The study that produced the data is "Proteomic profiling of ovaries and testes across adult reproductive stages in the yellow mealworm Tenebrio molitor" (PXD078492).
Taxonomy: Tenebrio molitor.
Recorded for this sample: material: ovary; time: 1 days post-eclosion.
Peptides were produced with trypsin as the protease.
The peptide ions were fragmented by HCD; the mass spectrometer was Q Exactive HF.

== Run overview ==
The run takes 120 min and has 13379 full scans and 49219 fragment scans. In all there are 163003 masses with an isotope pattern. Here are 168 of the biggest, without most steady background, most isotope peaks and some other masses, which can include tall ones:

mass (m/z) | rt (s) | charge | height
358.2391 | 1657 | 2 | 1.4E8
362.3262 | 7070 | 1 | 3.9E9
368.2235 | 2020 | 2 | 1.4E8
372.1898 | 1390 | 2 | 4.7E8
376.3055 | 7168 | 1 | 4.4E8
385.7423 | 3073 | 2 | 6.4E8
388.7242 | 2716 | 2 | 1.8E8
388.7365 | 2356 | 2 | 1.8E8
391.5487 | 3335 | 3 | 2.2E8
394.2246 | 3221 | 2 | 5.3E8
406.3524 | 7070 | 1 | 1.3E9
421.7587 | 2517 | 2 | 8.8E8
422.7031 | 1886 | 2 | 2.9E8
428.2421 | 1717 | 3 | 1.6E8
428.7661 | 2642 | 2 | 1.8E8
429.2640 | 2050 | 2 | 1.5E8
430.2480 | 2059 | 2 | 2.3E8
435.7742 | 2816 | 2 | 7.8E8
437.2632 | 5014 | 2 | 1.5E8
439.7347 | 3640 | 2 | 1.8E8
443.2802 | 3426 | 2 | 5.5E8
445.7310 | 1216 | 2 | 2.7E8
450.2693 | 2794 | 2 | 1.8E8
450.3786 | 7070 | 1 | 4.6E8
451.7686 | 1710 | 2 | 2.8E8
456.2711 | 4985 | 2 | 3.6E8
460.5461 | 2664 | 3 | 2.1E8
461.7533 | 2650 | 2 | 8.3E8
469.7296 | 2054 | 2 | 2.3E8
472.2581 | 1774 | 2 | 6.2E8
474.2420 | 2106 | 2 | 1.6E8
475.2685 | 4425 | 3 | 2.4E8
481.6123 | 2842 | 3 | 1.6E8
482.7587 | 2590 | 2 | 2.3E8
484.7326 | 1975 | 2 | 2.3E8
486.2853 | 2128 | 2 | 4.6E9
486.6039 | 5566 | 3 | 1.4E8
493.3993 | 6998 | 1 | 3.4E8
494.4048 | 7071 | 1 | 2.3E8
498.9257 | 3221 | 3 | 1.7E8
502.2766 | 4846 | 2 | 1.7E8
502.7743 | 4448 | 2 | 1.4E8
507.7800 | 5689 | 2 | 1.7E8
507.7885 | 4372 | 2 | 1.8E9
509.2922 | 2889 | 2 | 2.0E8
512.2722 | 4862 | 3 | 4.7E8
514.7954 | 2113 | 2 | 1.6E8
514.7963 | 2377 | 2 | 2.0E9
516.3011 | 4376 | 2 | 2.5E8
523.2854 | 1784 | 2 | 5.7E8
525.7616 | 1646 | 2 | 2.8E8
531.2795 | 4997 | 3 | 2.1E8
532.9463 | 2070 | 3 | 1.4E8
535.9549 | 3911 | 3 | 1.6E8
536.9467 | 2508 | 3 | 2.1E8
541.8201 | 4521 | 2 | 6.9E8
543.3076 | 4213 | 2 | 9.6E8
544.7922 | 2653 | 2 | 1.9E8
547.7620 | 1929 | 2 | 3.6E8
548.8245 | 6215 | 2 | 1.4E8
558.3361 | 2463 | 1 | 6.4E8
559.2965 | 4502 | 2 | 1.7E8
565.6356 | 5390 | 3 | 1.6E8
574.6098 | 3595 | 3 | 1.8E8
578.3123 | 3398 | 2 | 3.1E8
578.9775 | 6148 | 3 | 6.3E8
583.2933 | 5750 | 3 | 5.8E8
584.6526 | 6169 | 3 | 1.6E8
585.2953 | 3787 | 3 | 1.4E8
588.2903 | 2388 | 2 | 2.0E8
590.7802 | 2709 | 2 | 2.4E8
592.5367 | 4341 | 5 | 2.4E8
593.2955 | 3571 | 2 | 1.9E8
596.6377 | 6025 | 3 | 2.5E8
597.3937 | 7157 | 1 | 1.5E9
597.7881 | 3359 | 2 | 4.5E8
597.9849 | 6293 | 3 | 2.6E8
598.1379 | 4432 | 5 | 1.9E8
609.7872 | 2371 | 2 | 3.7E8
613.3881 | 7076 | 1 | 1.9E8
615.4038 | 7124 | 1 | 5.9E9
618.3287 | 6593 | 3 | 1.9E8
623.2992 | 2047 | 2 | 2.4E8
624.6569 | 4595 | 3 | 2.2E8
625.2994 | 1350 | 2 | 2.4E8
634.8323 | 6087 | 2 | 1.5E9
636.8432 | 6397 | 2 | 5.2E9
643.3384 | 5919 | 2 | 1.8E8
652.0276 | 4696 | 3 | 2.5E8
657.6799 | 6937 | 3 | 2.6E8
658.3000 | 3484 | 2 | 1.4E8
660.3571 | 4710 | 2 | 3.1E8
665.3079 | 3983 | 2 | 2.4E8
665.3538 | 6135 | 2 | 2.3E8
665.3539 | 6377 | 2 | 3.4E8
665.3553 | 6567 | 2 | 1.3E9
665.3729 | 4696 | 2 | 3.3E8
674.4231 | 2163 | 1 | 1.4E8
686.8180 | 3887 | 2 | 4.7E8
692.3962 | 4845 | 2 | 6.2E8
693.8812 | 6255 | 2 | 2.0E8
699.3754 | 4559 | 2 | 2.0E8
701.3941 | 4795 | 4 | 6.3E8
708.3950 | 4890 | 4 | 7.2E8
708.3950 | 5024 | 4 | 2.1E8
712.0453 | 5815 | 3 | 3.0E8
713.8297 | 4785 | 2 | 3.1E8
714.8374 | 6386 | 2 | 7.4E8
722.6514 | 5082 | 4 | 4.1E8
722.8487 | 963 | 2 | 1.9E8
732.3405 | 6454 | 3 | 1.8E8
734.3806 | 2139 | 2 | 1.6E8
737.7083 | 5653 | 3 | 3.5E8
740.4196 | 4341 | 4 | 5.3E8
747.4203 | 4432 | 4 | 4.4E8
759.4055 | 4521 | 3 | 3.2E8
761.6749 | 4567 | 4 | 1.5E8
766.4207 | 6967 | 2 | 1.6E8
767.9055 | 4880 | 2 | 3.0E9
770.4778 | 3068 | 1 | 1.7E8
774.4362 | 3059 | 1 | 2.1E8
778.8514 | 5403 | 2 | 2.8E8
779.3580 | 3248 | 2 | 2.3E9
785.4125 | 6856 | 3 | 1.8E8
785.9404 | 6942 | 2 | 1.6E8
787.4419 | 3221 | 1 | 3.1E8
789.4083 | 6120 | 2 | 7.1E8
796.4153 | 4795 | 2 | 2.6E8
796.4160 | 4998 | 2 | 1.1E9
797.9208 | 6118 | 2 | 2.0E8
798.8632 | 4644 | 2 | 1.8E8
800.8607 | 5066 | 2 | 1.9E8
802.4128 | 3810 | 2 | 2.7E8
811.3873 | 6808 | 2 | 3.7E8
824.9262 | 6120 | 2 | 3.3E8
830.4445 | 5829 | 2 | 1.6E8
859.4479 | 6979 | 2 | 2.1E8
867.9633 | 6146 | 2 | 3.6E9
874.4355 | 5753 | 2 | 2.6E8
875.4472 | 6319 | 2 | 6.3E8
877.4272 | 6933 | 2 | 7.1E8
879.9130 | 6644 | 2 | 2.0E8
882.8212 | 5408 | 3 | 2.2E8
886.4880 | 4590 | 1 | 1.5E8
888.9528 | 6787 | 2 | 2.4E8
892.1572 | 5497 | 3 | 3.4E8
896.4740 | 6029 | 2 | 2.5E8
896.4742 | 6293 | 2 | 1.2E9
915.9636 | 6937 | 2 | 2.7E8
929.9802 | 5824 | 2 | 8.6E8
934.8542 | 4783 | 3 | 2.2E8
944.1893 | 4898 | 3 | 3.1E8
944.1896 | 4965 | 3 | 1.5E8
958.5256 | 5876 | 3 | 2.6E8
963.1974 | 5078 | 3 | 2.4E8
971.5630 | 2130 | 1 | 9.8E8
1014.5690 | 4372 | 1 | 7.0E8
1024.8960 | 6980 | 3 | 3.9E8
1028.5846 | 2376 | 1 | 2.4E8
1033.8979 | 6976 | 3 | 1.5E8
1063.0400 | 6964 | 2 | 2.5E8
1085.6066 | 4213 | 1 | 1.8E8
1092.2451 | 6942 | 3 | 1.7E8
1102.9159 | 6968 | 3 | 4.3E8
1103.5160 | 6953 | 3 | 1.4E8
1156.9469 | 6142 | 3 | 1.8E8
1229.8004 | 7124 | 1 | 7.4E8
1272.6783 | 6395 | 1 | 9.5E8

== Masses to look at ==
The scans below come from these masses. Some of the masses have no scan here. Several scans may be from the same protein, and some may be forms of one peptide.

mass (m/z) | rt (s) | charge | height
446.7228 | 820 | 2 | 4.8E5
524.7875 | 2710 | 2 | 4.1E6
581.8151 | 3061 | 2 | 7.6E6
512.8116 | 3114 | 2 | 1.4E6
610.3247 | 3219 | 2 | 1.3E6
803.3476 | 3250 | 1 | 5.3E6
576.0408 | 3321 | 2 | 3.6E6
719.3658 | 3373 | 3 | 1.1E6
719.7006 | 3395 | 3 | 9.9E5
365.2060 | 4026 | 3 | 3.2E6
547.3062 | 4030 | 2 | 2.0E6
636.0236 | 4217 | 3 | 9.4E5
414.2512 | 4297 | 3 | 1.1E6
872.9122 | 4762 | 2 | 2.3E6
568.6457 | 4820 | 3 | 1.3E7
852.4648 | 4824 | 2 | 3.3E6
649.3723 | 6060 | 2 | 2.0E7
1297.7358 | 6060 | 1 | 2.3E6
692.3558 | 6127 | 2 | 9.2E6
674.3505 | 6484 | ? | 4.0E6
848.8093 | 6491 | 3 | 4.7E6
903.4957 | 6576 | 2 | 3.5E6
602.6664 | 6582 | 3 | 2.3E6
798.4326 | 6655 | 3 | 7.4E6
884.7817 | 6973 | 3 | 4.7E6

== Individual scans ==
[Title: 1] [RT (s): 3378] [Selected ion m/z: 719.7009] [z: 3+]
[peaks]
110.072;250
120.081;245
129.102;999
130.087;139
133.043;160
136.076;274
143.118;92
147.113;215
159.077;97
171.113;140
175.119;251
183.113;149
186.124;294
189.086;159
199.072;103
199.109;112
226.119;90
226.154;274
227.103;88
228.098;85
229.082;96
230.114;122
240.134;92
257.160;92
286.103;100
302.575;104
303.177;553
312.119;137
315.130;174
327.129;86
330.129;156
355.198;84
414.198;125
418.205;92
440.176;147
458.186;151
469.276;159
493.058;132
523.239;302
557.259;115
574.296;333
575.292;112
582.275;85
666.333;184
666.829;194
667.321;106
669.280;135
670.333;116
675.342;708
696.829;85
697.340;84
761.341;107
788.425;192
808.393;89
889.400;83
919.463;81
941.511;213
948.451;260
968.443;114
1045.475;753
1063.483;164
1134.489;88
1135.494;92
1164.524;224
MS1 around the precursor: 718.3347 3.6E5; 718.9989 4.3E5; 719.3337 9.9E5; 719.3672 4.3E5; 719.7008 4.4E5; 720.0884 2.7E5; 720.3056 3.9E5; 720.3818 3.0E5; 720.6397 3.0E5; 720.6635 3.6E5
Ranking:
1. GKPKEPGPSITDC[+57.0215]ITGVDQR at M+2 99%
Source protein: Charged multivesicular body protein 5 (GEV33_013509, A0A8J6H8M8)
Peak assignments:
imm(C(cam)): 133.043
y1: 175.119
b2: 186.124
y2: 303.177
internal PKE: 355.198
y3: 418.205
y9-H2O²⁺: 523.239
y5: 574.296
y6: 675.342
y7: 788.425
y15²⁺: 808.393
y8: 948.451
y9-H2O: 1045.475
y9: 1063.483
y10: 1164.524

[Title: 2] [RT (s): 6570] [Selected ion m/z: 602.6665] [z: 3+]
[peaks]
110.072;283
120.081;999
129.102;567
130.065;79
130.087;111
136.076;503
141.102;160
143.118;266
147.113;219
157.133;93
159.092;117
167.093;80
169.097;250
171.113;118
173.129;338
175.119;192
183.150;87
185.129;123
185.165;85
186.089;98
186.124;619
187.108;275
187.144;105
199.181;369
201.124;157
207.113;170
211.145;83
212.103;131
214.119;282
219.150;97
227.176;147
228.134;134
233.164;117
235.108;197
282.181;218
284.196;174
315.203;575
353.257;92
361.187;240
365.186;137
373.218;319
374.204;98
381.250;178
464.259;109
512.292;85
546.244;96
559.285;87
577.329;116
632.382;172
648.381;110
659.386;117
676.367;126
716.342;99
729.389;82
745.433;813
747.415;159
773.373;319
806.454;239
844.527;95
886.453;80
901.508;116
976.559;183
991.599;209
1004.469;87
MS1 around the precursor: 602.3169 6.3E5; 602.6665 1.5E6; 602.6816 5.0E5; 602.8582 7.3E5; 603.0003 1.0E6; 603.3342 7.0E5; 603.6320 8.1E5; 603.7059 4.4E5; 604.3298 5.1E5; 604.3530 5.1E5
Ranking:
1. YALASAVAASGVPALVMSK 99%
Source protein: Large ribosomal subunit protein uL4 C-terminal domain-containing protein (GEV33_014065, A0A8J6H6P5)
Peak assignments:
y1-H2O: 129.102
y1-NH3: 130.087
imm(Y): 136.076
y1: 147.113
a2: 207.113
b2: 235.108
internal PAL: 282.181
y3: 365.186
y7²⁺: 373.218
internal VPAL: 381.250
y4: 464.259
internal PALVM: 512.292
b6-H2O: 559.285
y5: 577.329
y6: 648.381
b7: 676.367
b8-H2O: 729.389
y7: 745.433
b8: 747.415
y9: 901.508
Another precursor seems to contribute: LLGIFSLGVQR (2+), giving y1 175.119, b2 227.176, b3 284.196, y6 659.386, y7 806.454, y9 976.559

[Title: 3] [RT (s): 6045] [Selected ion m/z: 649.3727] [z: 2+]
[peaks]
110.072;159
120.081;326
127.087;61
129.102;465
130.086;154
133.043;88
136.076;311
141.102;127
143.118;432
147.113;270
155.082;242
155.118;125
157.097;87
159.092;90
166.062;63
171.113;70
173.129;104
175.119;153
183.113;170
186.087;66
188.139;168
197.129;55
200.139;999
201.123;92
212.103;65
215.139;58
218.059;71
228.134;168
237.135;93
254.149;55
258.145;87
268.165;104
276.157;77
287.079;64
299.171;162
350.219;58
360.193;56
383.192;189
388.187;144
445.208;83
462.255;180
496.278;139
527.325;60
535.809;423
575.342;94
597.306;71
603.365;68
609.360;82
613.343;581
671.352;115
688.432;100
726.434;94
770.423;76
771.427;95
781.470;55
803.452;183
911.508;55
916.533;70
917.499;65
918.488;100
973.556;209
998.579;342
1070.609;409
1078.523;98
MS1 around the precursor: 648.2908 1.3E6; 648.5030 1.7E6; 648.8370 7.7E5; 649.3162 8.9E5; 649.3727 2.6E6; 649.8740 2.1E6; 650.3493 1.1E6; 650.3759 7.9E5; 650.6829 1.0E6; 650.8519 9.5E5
Ranking:
1. NIPGIDLISVEK 99%
Source protein: Large ribosomal subunit protein uL4 C-terminal domain-containing protein (GEV33_014065, A0A8J6H6P5)
Peak assignments:
y1-H2O: 129.102
y1-NH3: 130.086
y1: 147.113
a2: 200.139
b2: 228.134
y2-H2O: 258.145
internal IPG: 268.165
y2: 276.157
internal PGID: 383.192
y4: 462.255
internal PGIDL: 496.278
y10²⁺: 535.809
y5: 575.342
internal PGIDLI: 609.360
y7: 803.452
y8: 916.533
y9: 973.556
y10: 1070.609

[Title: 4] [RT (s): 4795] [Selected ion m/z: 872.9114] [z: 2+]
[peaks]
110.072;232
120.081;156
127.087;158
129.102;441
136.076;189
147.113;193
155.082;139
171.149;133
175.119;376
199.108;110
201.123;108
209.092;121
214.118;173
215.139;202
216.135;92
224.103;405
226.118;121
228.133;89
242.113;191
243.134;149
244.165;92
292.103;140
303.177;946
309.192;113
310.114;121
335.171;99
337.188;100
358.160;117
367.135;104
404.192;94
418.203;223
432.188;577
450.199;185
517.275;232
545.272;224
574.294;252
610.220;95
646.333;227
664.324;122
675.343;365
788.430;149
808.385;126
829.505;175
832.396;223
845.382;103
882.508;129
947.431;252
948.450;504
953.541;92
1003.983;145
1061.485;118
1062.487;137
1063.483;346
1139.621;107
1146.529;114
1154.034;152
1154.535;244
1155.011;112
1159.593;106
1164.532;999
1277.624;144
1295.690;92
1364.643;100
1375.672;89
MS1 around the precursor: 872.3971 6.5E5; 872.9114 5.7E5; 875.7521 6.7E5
Ranking:
1. EPGPSITDC[+57.0215]ITGVDQR 99%
Source protein: Charged multivesicular body protein 5 (GEV33_013509, A0A8J6H8M8)
Peak assignments:
internal PG-CO: 127.087
internal PG: 155.082
y1: 175.119
a2: 199.108
internal SI: 201.123
b2-H2O: 209.092
internal IT: 215.139
internal GPS-H2O: 224.103
internal GPS: 242.113
y2: 303.177
y3: 418.203
internal C[+57.0215]ITG: 432.188
b5-H2O: 450.199
y4: 517.275
y5: 574.294
b7-H2O: 664.324
y6: 675.343
y7: 788.430
y15²⁺: 808.385
y8: 948.450
y9: 1063.483
y10-H2O: 1146.529
y10: 1164.532
y11: 1277.624
y12: 1364.643

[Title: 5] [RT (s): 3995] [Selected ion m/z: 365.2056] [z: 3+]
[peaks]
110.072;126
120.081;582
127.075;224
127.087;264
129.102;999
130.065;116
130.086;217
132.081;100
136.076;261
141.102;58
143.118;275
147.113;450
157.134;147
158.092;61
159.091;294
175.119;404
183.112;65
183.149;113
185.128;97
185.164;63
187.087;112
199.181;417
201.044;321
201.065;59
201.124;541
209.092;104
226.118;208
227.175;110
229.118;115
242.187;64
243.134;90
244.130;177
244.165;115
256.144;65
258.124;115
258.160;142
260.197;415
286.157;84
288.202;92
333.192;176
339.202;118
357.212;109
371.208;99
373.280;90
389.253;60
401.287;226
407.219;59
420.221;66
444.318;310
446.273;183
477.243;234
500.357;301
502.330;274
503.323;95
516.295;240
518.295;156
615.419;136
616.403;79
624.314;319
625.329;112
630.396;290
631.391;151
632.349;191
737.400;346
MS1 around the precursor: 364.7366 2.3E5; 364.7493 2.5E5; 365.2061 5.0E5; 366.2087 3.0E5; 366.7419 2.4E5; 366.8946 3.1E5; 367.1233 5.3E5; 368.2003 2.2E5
Ranking:
1. LDKLFGSWK 99%
Source protein: Large ribosomal subunit protein uL4 C-terminal domain-containing protein (GEV33_014065, A0A8J6H6P5)
Peak assignments:
imm(F): 120.081
y1-H2O: 129.102
y1-NH3: 130.086
y1: 147.113
imm(W): 159.091
a2: 201.124
b2: 229.118
y2: 333.192
b3-H2O: 339.202
b3: 357.212
internal KLF: 389.253
y3: 420.221
internal KLFG: 446.273
y4: 477.243
y5: 624.314
y6: 737.400

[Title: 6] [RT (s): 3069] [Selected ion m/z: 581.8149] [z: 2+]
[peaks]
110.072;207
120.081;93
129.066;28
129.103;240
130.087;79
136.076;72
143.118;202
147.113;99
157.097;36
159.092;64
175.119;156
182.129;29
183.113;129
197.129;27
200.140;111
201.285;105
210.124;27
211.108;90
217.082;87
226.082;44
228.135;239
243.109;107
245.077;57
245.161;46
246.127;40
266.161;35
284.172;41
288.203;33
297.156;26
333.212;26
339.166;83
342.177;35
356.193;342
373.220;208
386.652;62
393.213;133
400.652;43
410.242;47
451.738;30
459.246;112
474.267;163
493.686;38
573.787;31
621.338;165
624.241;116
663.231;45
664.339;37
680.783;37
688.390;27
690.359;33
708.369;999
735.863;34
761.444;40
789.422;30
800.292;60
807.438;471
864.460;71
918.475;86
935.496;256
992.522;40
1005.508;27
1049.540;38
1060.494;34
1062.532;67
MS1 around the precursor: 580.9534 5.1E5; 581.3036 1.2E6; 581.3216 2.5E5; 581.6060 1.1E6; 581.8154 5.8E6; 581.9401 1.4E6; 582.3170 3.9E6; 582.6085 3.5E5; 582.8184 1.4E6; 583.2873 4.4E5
Ranking:
1. LNQVSFTPTR 99%
Source protein: Cytochrome c oxidase subunit 2 (COX2, A0A075CDH3)
Peak assignments:
imm(F): 120.081
y1: 175.119
a2: 200.140
b2-H2O: 210.124
b2-NH3: 211.108
b2: 228.135
internal NQ: 243.109
b3-NH3: 339.166
internal NQV: 342.177
b3: 356.193
y3: 373.220
y8-H2O²⁺: 459.246
y4: 474.267
y5: 621.338
y6-H2O: 690.359
y6: 708.369
y7-H2O: 789.422
y7: 807.438
y8-NH3: 918.475
y8: 935.496
y9: 1049.540

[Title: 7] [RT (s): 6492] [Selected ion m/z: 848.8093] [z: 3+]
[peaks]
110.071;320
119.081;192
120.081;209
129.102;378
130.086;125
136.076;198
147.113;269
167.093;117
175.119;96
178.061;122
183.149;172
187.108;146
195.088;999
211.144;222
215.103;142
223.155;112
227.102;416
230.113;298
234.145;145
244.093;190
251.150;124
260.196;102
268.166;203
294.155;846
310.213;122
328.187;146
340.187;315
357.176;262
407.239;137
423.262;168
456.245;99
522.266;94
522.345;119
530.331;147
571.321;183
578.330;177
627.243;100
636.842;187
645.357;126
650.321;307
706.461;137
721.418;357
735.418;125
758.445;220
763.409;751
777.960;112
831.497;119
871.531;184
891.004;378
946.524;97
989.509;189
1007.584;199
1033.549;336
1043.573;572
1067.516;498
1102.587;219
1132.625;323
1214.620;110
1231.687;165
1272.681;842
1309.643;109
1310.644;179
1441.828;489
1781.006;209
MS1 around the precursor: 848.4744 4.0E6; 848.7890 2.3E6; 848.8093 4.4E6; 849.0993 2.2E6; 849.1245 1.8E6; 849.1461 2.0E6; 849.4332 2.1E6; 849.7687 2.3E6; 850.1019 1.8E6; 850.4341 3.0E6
Ranking:
1. GHVIDQIPELPLVVSDKVQELSK at M+1 99%
Source protein: Large ribosomal subunit protein uL4 C-terminal domain-containing protein (GEV33_014065, A0A8J6H6P5)
Peak assignments:
imm(H): 110.071
y1-H2O: 129.102
y1-NH3: 130.086
y1: 147.113
a2: 167.093
internal IP-CO: 183.149
internal VS: 187.108
b2: 195.088
internal IP: 211.144
internal PE: 227.102
y2: 234.145
internal DQ: 244.093
b3: 294.155
internal PLV: 310.213
internal VID: 328.187
internal IPE: 340.187
internal IDQ: 357.176
b4: 407.239
internal VIDQ: 456.245
b5: 522.266
b6: 650.321
y13²⁺: 721.418
a7: 735.418
b7: 763.409
y14²⁺: 777.960
y7: 831.497
y16²⁺: 891.004
y8: 946.524
b9: 989.509
y9: 1033.549
b10: 1102.587
y10: 1132.625
y11: 1231.687
y13: 1441.828
y16: 1781.006

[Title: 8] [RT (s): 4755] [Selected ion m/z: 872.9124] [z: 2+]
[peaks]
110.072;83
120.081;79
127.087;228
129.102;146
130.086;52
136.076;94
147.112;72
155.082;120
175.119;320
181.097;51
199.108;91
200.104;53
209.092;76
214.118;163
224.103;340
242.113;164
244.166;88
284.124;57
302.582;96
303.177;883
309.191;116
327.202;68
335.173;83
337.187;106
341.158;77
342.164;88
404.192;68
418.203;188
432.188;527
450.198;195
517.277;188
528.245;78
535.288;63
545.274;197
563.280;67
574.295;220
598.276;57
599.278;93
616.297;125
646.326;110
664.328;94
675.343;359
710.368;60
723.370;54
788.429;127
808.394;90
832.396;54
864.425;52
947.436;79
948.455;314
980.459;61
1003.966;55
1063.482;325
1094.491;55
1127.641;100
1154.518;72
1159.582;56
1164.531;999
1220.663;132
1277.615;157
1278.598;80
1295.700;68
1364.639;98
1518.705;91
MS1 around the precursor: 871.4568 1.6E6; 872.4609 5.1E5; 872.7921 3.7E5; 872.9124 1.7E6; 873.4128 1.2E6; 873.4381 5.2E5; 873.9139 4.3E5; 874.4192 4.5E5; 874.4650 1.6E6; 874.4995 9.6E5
Same precursor as scan 4. The peaks in common include scan 4's y6, y7, y8, y9, y10, y11, y12 and y15²⁺.
Ranking:
1. EPGPSITDC[+57.0215]ITGVDQR 99%
Source protein: Charged multivesicular body protein 5 (GEV33_013509, A0A8J6H8M8)
Peak assignments:
internal PG-CO: 127.087
internal PG: 155.082
y1: 175.119
a2: 199.108
b2-H2O: 209.092
internal GPS-H2O: 224.103
internal GPS: 242.113
b3: 284.124
y2: 303.177
y3: 418.203
internal C[+57.0215]ITG: 432.188
b5-H2O: 450.198
y4: 517.277
b6-H2O: 563.280
y5: 574.295
b7-H2O: 664.328
y6: 675.343
y7: 788.429
y15²⁺: 808.394
y8: 948.455
y9: 1063.482
y10: 1164.531
y11: 1277.615
y12: 1364.639
y14: 1518.705

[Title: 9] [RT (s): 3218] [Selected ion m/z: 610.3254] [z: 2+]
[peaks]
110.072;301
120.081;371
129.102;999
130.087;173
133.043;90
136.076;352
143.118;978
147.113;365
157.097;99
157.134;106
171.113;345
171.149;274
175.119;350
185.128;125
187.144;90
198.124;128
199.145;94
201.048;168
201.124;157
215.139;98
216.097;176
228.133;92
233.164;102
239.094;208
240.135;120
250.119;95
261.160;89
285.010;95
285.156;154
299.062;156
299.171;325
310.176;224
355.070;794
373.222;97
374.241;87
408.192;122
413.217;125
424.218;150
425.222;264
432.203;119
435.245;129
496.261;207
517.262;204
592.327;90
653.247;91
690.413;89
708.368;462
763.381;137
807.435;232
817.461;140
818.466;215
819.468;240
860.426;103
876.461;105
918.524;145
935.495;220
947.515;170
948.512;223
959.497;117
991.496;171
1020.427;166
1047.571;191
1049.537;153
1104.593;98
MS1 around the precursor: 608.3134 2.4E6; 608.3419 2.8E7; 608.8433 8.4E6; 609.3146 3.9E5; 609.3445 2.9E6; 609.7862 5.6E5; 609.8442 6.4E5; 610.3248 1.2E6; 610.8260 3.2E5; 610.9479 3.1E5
Relative to scan 6, this peptide measures about 57.02 Da heavier. The peaks in common include scan 6's y1, y3, y6, y7, y8 and y9. Moved by the same mass: scan 6's b2 to 285.156, b3 to 413.217.
Ranking:
1. [+57.0215]-LNQVSFTPTR 90%
Source protein: Cytochrome c oxidase subunit 2 (COX2, A0A075CDH3)
Peak assignments:
imm(F): 120.081
a1: 143.118
b1: 171.113
y1: 175.119
b2: 285.156
y3: 373.222
b3: 413.217
y6: 708.368
y7: 807.435
y8: 935.495
y9: 1049.537

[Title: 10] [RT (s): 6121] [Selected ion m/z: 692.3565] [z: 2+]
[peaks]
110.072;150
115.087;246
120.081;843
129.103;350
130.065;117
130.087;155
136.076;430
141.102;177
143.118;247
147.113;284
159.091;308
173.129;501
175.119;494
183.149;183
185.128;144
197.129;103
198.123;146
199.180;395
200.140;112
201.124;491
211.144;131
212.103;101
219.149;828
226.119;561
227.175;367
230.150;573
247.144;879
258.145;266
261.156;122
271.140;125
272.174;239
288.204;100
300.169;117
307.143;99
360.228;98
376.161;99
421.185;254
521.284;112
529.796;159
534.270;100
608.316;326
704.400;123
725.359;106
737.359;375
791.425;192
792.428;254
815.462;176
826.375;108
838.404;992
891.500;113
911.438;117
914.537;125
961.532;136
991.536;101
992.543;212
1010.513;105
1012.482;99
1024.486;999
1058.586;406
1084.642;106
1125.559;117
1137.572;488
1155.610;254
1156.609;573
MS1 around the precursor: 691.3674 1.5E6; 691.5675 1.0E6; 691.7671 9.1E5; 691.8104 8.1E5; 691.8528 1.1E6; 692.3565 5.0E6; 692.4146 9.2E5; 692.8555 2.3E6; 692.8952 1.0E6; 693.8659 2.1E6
Ranking:
1. FVIWTESAFQR 99%
Source protein: Large ribosomal subunit protein uL4 C-terminal domain-containing protein (GEV33_014065, A0A8J6H6P5)
Peak assignments:
imm(F): 120.081
imm(W): 159.091
y1: 175.119
a2: 219.149
b2: 247.144
b3: 360.228
y4: 521.284
y5: 608.316
y6: 737.359
y7: 838.404
y8: 1024.486
y9: 1137.572

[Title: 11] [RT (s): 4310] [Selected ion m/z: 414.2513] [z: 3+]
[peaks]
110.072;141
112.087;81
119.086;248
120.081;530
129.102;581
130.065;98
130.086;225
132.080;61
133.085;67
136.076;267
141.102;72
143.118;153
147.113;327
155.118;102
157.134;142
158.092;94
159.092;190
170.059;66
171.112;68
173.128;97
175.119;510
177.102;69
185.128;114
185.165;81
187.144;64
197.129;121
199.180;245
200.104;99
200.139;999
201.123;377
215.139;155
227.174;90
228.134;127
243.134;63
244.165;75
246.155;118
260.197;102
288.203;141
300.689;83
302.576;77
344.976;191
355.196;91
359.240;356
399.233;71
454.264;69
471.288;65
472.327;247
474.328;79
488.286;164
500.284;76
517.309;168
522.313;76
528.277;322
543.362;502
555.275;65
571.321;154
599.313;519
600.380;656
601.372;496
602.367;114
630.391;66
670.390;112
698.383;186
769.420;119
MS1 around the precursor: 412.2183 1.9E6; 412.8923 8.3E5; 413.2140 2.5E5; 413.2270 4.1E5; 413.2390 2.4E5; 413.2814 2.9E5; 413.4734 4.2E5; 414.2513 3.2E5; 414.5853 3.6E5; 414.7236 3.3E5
Ranking:
1. RIEEAVALLAR 99%
Source protein: 2-hydroxyacyl-CoA lyase 1 (GEV33_004359, A0A8J6HPX7)
Peak assignments:
imm(R-NH3): 112.087
y1-NH3: 158.092
y1: 175.119
y2: 246.155
y3: 359.240
b3: 399.233
y4: 472.327
a4: 500.284
b4: 528.277
y5: 543.362
a5: 571.321
b5: 599.313
a6: 670.390
b6: 698.383
b7: 769.420

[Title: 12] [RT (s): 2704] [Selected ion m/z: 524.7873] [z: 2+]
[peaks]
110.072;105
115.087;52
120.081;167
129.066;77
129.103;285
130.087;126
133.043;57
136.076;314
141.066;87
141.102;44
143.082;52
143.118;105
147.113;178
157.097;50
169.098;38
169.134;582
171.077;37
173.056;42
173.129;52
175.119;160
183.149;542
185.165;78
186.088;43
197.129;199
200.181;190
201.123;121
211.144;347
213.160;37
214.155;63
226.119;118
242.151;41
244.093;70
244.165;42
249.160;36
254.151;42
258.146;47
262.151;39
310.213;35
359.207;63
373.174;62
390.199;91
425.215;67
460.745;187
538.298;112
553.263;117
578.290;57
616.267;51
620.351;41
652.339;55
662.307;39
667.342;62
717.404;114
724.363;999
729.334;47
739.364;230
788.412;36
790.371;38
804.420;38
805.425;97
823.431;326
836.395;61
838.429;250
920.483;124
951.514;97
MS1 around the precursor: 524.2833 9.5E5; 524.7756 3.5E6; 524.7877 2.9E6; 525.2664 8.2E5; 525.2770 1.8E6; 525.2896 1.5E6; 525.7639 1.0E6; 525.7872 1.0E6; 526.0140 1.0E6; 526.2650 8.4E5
Ranking:
1. PLVSVYNEK 99%
Source protein: Large ribosomal subunit protein uL4 C-terminal domain-containing protein (GEV33_014065, A0A8J6H6P5)
Peak assignments:
y1-H2O: 129.103
y1-NH3: 130.087
imm(Y): 136.076
y1: 147.113
a2: 183.149
b2: 211.144
y2-H2O: 258.146
b3: 310.213
y3-NH3: 373.174
y3: 390.199
y4: 553.263
y6: 739.364
y7: 838.429
y8: 951.514

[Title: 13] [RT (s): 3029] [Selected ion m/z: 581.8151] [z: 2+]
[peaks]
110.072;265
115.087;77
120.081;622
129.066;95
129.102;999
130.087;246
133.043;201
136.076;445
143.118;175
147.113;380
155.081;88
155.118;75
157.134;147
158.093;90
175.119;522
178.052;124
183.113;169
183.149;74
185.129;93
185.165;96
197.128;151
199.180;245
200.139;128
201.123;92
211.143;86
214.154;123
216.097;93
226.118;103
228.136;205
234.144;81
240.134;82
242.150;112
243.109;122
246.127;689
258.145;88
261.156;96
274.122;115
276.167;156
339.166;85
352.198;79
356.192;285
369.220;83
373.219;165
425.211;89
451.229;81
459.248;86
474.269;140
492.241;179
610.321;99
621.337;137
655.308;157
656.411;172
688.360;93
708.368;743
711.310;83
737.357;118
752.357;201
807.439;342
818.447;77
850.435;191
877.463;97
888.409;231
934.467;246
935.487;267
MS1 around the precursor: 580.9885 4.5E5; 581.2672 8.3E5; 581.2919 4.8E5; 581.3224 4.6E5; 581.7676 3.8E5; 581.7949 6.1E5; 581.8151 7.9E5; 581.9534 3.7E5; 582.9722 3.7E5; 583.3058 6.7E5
The same precursor as scan 6. The peaks in common include that scan's b3, y1, y3, y4, y5, y6, y7 and y8.
Ranking:
1. LNQVSFTPTR 99%
Source protein: Cytochrome c oxidase subunit 2 (COX2, A0A075CDH3)
Peak assignments:
imm(F): 120.081
y1-NH3: 158.093
y1: 175.119
a2: 200.139
b2: 228.136
y2: 276.167
b3-NH3: 339.166
b3: 356.192
y3: 373.219
y8-H2O²⁺: 459.248
y4: 474.269
y5: 621.337
y6: 708.368
y7: 807.439
y8: 935.487

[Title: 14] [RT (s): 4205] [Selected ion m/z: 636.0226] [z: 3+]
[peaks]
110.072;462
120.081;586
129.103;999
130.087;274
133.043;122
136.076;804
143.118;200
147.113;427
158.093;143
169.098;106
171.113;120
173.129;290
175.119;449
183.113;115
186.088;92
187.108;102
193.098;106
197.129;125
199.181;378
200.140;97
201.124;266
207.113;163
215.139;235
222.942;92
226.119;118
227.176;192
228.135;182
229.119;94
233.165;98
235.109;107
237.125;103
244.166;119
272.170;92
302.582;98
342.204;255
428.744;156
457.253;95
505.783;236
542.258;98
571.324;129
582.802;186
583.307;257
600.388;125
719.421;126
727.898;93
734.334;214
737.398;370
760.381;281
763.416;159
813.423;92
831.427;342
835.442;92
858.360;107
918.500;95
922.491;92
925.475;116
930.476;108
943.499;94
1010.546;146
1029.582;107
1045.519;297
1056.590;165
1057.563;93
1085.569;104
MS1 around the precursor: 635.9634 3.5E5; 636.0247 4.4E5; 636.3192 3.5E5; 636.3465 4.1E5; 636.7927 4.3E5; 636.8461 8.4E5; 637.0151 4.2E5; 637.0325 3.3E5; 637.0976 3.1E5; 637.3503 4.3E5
Ranking:
1. YAARPPSLSLIPQHVEK 75%
Source protein: 2-hydroxyacyl-CoA lyase 1 (GEV33_004359, A0A8J6HPX7), if the peptide is right
Peak assignments:
imm(H): 110.072
y1-H2O: 129.103
y1-NH3: 130.087
imm(Y): 136.076
y1: 147.113
a2: 207.113
b2: 235.109
b8²⁺: 428.744
y6: 737.398
b9: 943.499
b10: 1056.590

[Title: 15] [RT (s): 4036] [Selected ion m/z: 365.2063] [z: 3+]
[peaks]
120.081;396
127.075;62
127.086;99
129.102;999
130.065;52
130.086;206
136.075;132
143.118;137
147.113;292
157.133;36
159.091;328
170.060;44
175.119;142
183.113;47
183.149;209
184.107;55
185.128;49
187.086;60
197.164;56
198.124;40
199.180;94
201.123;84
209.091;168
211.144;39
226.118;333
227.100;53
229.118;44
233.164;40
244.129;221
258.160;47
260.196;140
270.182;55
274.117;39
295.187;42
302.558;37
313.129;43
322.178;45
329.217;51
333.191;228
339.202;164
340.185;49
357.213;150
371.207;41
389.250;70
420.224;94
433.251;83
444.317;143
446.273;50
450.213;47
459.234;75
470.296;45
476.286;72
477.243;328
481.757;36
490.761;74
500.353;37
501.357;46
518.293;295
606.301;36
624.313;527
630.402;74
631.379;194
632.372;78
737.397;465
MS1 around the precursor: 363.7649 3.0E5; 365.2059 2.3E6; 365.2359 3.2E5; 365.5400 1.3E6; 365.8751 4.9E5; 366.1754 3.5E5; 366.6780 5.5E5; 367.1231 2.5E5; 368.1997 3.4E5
Same precursor as scan 5. Recurring here: scan 5's b2, b3, y1, y2, y3, y4, y5 and y6.
Ranking:
1. LDKLFGSWK 99%
Source protein: Large ribosomal subunit protein uL4 C-terminal domain-containing protein (GEV33_014065, A0A8J6H6P5)
Peak assignments:
imm(F): 120.081
y1-H2O: 129.102
y1-NH3: 130.086
y1: 147.113
imm(W): 159.091
a2: 201.123
b2: 229.118
internal DK: 244.129
internal SW: 274.117
a3: 329.217
y2: 333.191
b3-H2O: 339.202
b3-NH3: 340.185
b3: 357.213
y3: 420.224
y7²⁺: 433.251
internal KLFG: 446.273
y4-H2O: 459.234
b4: 470.296
y4: 477.243
y8-H2O²⁺: 481.757
y8²⁺: 490.761
y5-H2O: 606.301
y5: 624.313
y6: 737.397

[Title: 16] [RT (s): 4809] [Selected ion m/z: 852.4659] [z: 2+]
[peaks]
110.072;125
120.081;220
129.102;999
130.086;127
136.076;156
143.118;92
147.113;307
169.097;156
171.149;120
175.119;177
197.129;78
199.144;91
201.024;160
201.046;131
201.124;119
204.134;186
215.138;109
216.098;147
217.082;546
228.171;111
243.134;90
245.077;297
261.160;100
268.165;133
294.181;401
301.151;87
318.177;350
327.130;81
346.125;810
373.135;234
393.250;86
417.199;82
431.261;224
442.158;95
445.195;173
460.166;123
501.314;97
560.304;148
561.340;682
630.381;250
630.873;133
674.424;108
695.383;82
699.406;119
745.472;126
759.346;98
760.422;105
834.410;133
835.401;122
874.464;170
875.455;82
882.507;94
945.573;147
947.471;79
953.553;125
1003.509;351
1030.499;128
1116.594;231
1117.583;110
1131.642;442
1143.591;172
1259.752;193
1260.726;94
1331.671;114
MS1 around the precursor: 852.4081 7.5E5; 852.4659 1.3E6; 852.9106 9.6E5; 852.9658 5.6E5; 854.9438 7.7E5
Ranking:
1. SEEVKGETVALPAVFK 99%
Source protein: Large ribosomal subunit protein uL4 C-terminal domain-containing protein (GEV33_014065, A0A8J6H6P5)
Peak assignments:
imm(F): 120.081
y1-H2O: 129.102
y1-NH3: 130.086
y1: 147.113
internal PA: 169.097
internal TV: 201.124
b2: 217.082
internal VK: 228.171
internal PAV: 268.165
y2: 294.181
b3: 346.125
y3: 393.250
a4: 417.199
b4: 445.195
y5: 561.340
y6: 674.424
b7: 759.346
y9: 945.573
b10: 1030.499
y11: 1131.642
b11: 1143.591
Another precursor seems to contribute: DEQSQIENSLEINGK (2+), giving y2 204.134, b2 245.077, y3 318.177, b3 373.135, y4 431.261, b4 460.166, y5 560.304, y7 760.422, y8 874.464, y9 1003.509, y10 1116.594

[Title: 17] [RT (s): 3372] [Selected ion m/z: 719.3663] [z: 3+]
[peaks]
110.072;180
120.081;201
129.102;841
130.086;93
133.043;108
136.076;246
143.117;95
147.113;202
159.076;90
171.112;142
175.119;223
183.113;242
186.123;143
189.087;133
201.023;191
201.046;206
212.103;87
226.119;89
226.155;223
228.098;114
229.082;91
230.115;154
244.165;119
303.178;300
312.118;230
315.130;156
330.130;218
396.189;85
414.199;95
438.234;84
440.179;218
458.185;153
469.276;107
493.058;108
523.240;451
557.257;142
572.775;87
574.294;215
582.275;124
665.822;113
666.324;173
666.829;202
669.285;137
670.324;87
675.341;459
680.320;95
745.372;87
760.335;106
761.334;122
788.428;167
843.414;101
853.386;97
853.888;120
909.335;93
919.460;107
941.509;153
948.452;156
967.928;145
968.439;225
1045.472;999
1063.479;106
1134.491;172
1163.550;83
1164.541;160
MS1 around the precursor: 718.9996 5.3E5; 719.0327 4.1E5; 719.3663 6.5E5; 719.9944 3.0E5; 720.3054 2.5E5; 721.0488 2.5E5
Ranking:
1. GKPKEPGPSITDC[+57.0215]ITGVDQR at M+1 90%
Source protein: Charged multivesicular body protein 5 (GEV33_013509, A0A8J6H8M8)
Peak assignments:
imm(C(cam)): 133.043
y1: 175.119
b2: 186.123
y2: 303.178
y9-H2O²⁺: 523.240
y5: 574.294
y6: 675.341
y7: 788.428
y8: 948.452
y9-H2O: 1045.472
y9: 1063.479
y10: 1164.541

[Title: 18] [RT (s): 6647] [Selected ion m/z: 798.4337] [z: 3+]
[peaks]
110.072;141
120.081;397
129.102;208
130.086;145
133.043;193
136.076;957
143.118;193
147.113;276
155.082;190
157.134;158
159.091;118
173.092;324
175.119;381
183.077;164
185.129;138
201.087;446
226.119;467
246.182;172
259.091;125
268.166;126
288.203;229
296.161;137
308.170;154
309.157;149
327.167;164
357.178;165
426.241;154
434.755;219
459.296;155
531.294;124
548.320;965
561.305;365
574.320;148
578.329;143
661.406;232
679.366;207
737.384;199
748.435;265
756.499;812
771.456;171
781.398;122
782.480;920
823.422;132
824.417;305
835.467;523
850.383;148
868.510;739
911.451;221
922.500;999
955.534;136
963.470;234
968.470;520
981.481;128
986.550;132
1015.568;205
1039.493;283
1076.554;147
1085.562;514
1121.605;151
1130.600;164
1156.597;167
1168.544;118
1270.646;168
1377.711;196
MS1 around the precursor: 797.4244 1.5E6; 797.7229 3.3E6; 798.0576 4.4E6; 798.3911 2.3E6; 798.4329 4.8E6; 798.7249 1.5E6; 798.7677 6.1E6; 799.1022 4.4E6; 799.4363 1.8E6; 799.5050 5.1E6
Ranking:
1. LATYGRPGAVYLDFPGNLLQAR at M+1 90%
Source protein: 2-hydroxyacyl-CoA lyase 1 (GEV33_004359, A0A8J6HPX7)
Peak assignments:
imm(F): 120.081
imm(Y): 136.076
a2: 157.134
y1: 175.119
b2: 185.129
internal PGA: 226.119
b3-H2O: 268.166
y8-NH3²⁺: 426.241
y8²⁺: 434.755
y7: 771.456
y8: 868.510
b10: 986.550
y9: 1015.568
y10: 1130.600
b13: 1377.711

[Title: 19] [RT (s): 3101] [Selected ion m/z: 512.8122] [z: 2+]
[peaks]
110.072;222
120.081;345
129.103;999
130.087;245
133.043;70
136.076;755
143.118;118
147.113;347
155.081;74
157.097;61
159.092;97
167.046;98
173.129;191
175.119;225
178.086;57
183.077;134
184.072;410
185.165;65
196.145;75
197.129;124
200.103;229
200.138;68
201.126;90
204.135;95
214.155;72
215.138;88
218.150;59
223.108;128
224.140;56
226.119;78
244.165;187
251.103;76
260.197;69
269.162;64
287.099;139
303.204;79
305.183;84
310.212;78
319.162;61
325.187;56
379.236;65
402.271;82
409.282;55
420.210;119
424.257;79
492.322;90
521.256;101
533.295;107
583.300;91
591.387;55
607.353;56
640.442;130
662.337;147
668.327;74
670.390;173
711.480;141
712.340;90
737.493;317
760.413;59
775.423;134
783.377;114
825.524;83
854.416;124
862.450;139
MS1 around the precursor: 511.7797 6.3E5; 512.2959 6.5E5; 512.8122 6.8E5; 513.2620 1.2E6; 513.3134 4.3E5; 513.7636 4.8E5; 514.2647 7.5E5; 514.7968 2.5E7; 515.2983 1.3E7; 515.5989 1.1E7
Ranking:
1. AQNPLVVVGK 99%
Source protein: 2-hydroxyacyl-CoA lyase 1 (GEV33_004359, A0A8J6HPX7)
Peak assignments:
y1-H2O: 129.103
y1-NH3: 130.087
y1: 147.113
b2-NH3: 183.077
b2: 200.103
y2: 204.135
y3: 303.204
y4: 402.271
y7: 711.480
y8: 825.524

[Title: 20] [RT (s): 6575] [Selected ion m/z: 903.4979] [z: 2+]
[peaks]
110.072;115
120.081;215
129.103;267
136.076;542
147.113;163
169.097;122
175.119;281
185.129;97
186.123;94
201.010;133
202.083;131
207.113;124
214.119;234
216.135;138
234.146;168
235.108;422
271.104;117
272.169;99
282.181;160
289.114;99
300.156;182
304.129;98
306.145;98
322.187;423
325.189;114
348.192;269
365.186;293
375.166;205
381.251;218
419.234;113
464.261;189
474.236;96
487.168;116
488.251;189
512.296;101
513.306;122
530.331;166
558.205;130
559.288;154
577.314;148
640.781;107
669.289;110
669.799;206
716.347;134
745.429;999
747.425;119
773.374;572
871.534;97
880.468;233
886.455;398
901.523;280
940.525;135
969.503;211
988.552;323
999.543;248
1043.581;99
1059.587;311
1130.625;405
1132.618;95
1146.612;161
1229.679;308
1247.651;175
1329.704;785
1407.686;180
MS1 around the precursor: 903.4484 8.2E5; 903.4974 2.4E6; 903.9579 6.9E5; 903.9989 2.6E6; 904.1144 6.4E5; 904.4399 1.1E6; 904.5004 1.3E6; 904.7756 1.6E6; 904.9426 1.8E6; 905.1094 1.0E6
Same neutral mass as scan 2, at another charge and at about the same time. The peaks in common include that scan's b2, y1, y3, y7 and y9.
Ranking:
1. YALASAVAASGVPALVMSK 99%
Source protein: Large ribosomal subunit protein uL4 C-terminal domain-containing protein (GEV33_014065, A0A8J6H6P5)
Peak assignments:
y1-H2O: 129.103
imm(Y): 136.076
y1: 147.113
a2: 207.113
y2-H2O: 216.135
y2: 234.146
b2: 235.108
internal PAL: 282.181
internal GVPA: 325.189
b3: 348.192
y3: 365.186
internal VPAL: 381.251
b4: 419.234
b5-H2O: 488.251
b6-H2O: 559.288
y7: 745.429
y9: 901.523
y10: 988.552
y11: 1059.587
y12: 1130.625

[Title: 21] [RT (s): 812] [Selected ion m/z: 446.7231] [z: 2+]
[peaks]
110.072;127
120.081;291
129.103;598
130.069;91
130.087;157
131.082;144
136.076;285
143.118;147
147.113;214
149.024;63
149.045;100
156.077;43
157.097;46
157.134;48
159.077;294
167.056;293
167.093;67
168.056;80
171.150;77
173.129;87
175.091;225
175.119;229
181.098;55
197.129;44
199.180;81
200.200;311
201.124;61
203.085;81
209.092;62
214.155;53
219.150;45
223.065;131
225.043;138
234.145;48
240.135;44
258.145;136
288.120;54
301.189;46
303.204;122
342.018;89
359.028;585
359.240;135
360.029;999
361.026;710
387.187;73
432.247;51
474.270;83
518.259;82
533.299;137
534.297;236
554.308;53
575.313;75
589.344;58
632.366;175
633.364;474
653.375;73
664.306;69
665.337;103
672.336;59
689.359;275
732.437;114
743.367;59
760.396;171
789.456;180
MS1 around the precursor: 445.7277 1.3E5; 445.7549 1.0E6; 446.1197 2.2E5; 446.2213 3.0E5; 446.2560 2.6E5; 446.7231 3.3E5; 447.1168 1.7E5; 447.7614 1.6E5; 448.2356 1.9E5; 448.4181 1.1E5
Ranking:
1. MANTDLAR at M+1 90%
Source protein: Large ribosomal subunit protein uL4 C-terminal domain-containing protein (GEV33_014065, A0A8J6H6P5)
Peak assignments:
a2: 175.091
y1: 175.119
b2: 203.085
y3: 359.240
y4: 474.270
y5: 575.313
y6-NH3: 672.336
y6: 689.359
y7-NH3: 743.367
y7: 760.396

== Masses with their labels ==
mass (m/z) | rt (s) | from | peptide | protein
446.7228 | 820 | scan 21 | MANTDLAR at M+1 | Large ribosomal subunit protein uL4 C-terminal domain-containing protein (A0A8J6H6P5)
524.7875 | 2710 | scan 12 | PLVSVYNEK | Large ribosomal subunit protein uL4 C-terminal domain-containing protein (A0A8J6H6P5)
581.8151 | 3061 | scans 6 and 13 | LNQVSFTPTR | COX2
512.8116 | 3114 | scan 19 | AQNPLVVVGK | 2-hydroxyacyl-CoA lyase 1 (A0A8J6HPX7)
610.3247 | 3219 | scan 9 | [+57.0215]-LNQVSFTPTR | COX2
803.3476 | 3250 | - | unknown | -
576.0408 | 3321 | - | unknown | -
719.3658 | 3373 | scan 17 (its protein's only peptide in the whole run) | GKPKEPGPSITDC[+57.0215]ITGVDQR at M+1 | Charged multivesicular body protein 5 (A0A8J6H8M8) (rests on one peptide)
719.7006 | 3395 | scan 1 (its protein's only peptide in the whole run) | GKPKEPGPSITDC[+57.0215]ITGVDQR at M+2 | Charged multivesicular body protein 5 (A0A8J6H8M8) (rests on one peptide)
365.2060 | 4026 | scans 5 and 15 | LDKLFGSWK | Large ribosomal subunit protein uL4 C-terminal domain-containing protein (A0A8J6H6P5)
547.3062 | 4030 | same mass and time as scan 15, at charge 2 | LDKLFGSWK | Large ribosomal subunit protein uL4 C-terminal domain-containing protein (A0A8J6H6P5)
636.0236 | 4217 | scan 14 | YAARPPSLSLIPQHVEK (uncertain) | 2-hydroxyacyl-CoA lyase 1 (A0A8J6HPX7), if the peptide is right
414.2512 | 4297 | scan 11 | RIEEAVALLAR | 2-hydroxyacyl-CoA lyase 1 (A0A8J6HPX7)
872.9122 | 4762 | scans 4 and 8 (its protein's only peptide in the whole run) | EPGPSITDC[+57.0215]ITGVDQR | Charged multivesicular body protein 5 (A0A8J6H8M8) (rests on one peptide)
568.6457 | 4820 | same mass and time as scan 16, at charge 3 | SEEVKGETVALPAVFK | Large ribosomal subunit protein uL4 C-terminal domain-containing protein (A0A8J6H6P5)
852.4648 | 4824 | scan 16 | SEEVKGETVALPAVFK | Large ribosomal subunit protein uL4 C-terminal domain-containing protein (A0A8J6H6P5)
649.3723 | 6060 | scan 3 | NIPGIDLISVEK | Large ribosomal subunit protein uL4 C-terminal domain-containing protein (A0A8J6H6P5)
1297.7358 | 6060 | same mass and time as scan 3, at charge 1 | NIPGIDLISVEK | Large ribosomal subunit protein uL4 C-terminal domain-containing protein (A0A8J6H6P5)
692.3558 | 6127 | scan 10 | FVIWTESAFQR | Large ribosomal subunit protein uL4 C-terminal domain-containing protein (A0A8J6H6P5)
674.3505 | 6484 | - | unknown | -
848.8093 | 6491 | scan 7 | GHVIDQIPELPLVVSDKVQELSK at M+1 | Large ribosomal subunit protein uL4 C-terminal domain-containing protein (A0A8J6H6P5)
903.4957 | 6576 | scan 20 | YALASAVAASGVPALVMSK | Large ribosomal subunit protein uL4 C-terminal domain-containing protein (A0A8J6H6P5)
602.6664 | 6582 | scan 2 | YALASAVAASGVPALVMSK | Large ribosomal subunit protein uL4 C-terminal domain-containing protein (A0A8J6H6P5)
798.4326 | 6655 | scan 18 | LATYGRPGAVYLDFPGNLLQAR at M+1 | 2-hydroxyacyl-CoA lyase 1 (A0A8J6HPX7)
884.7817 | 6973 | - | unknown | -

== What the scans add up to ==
- Scans 1, 4, 8 and 17: 2 peptides of Charged multivesicular body protein 5 (GEV33_013509, A0A8J6H8M8). These scans cover residues 8-27 of its 413 residues.
- Scans 2, 3, 5, 7, 10, 12, 15, 16, 20 and 21: 8 peptides of Large ribosomal subunit protein uL4 C-terminal domain-containing protein (GEV33_014065, A0A8J6H6P5). These scans cover residues 22-46, 139-180, 240-251, 266-285 and 301-308 of its 1703 residues.
- Scans 11, 18 and 19: 3 peptides of 2-hydroxyacyl-CoA lyase 1 (GEV33_004359, A0A8J6HPX7). These scans cover residues 137-158 and 182-202 of its 262 residues. Scan 14 may belong here too.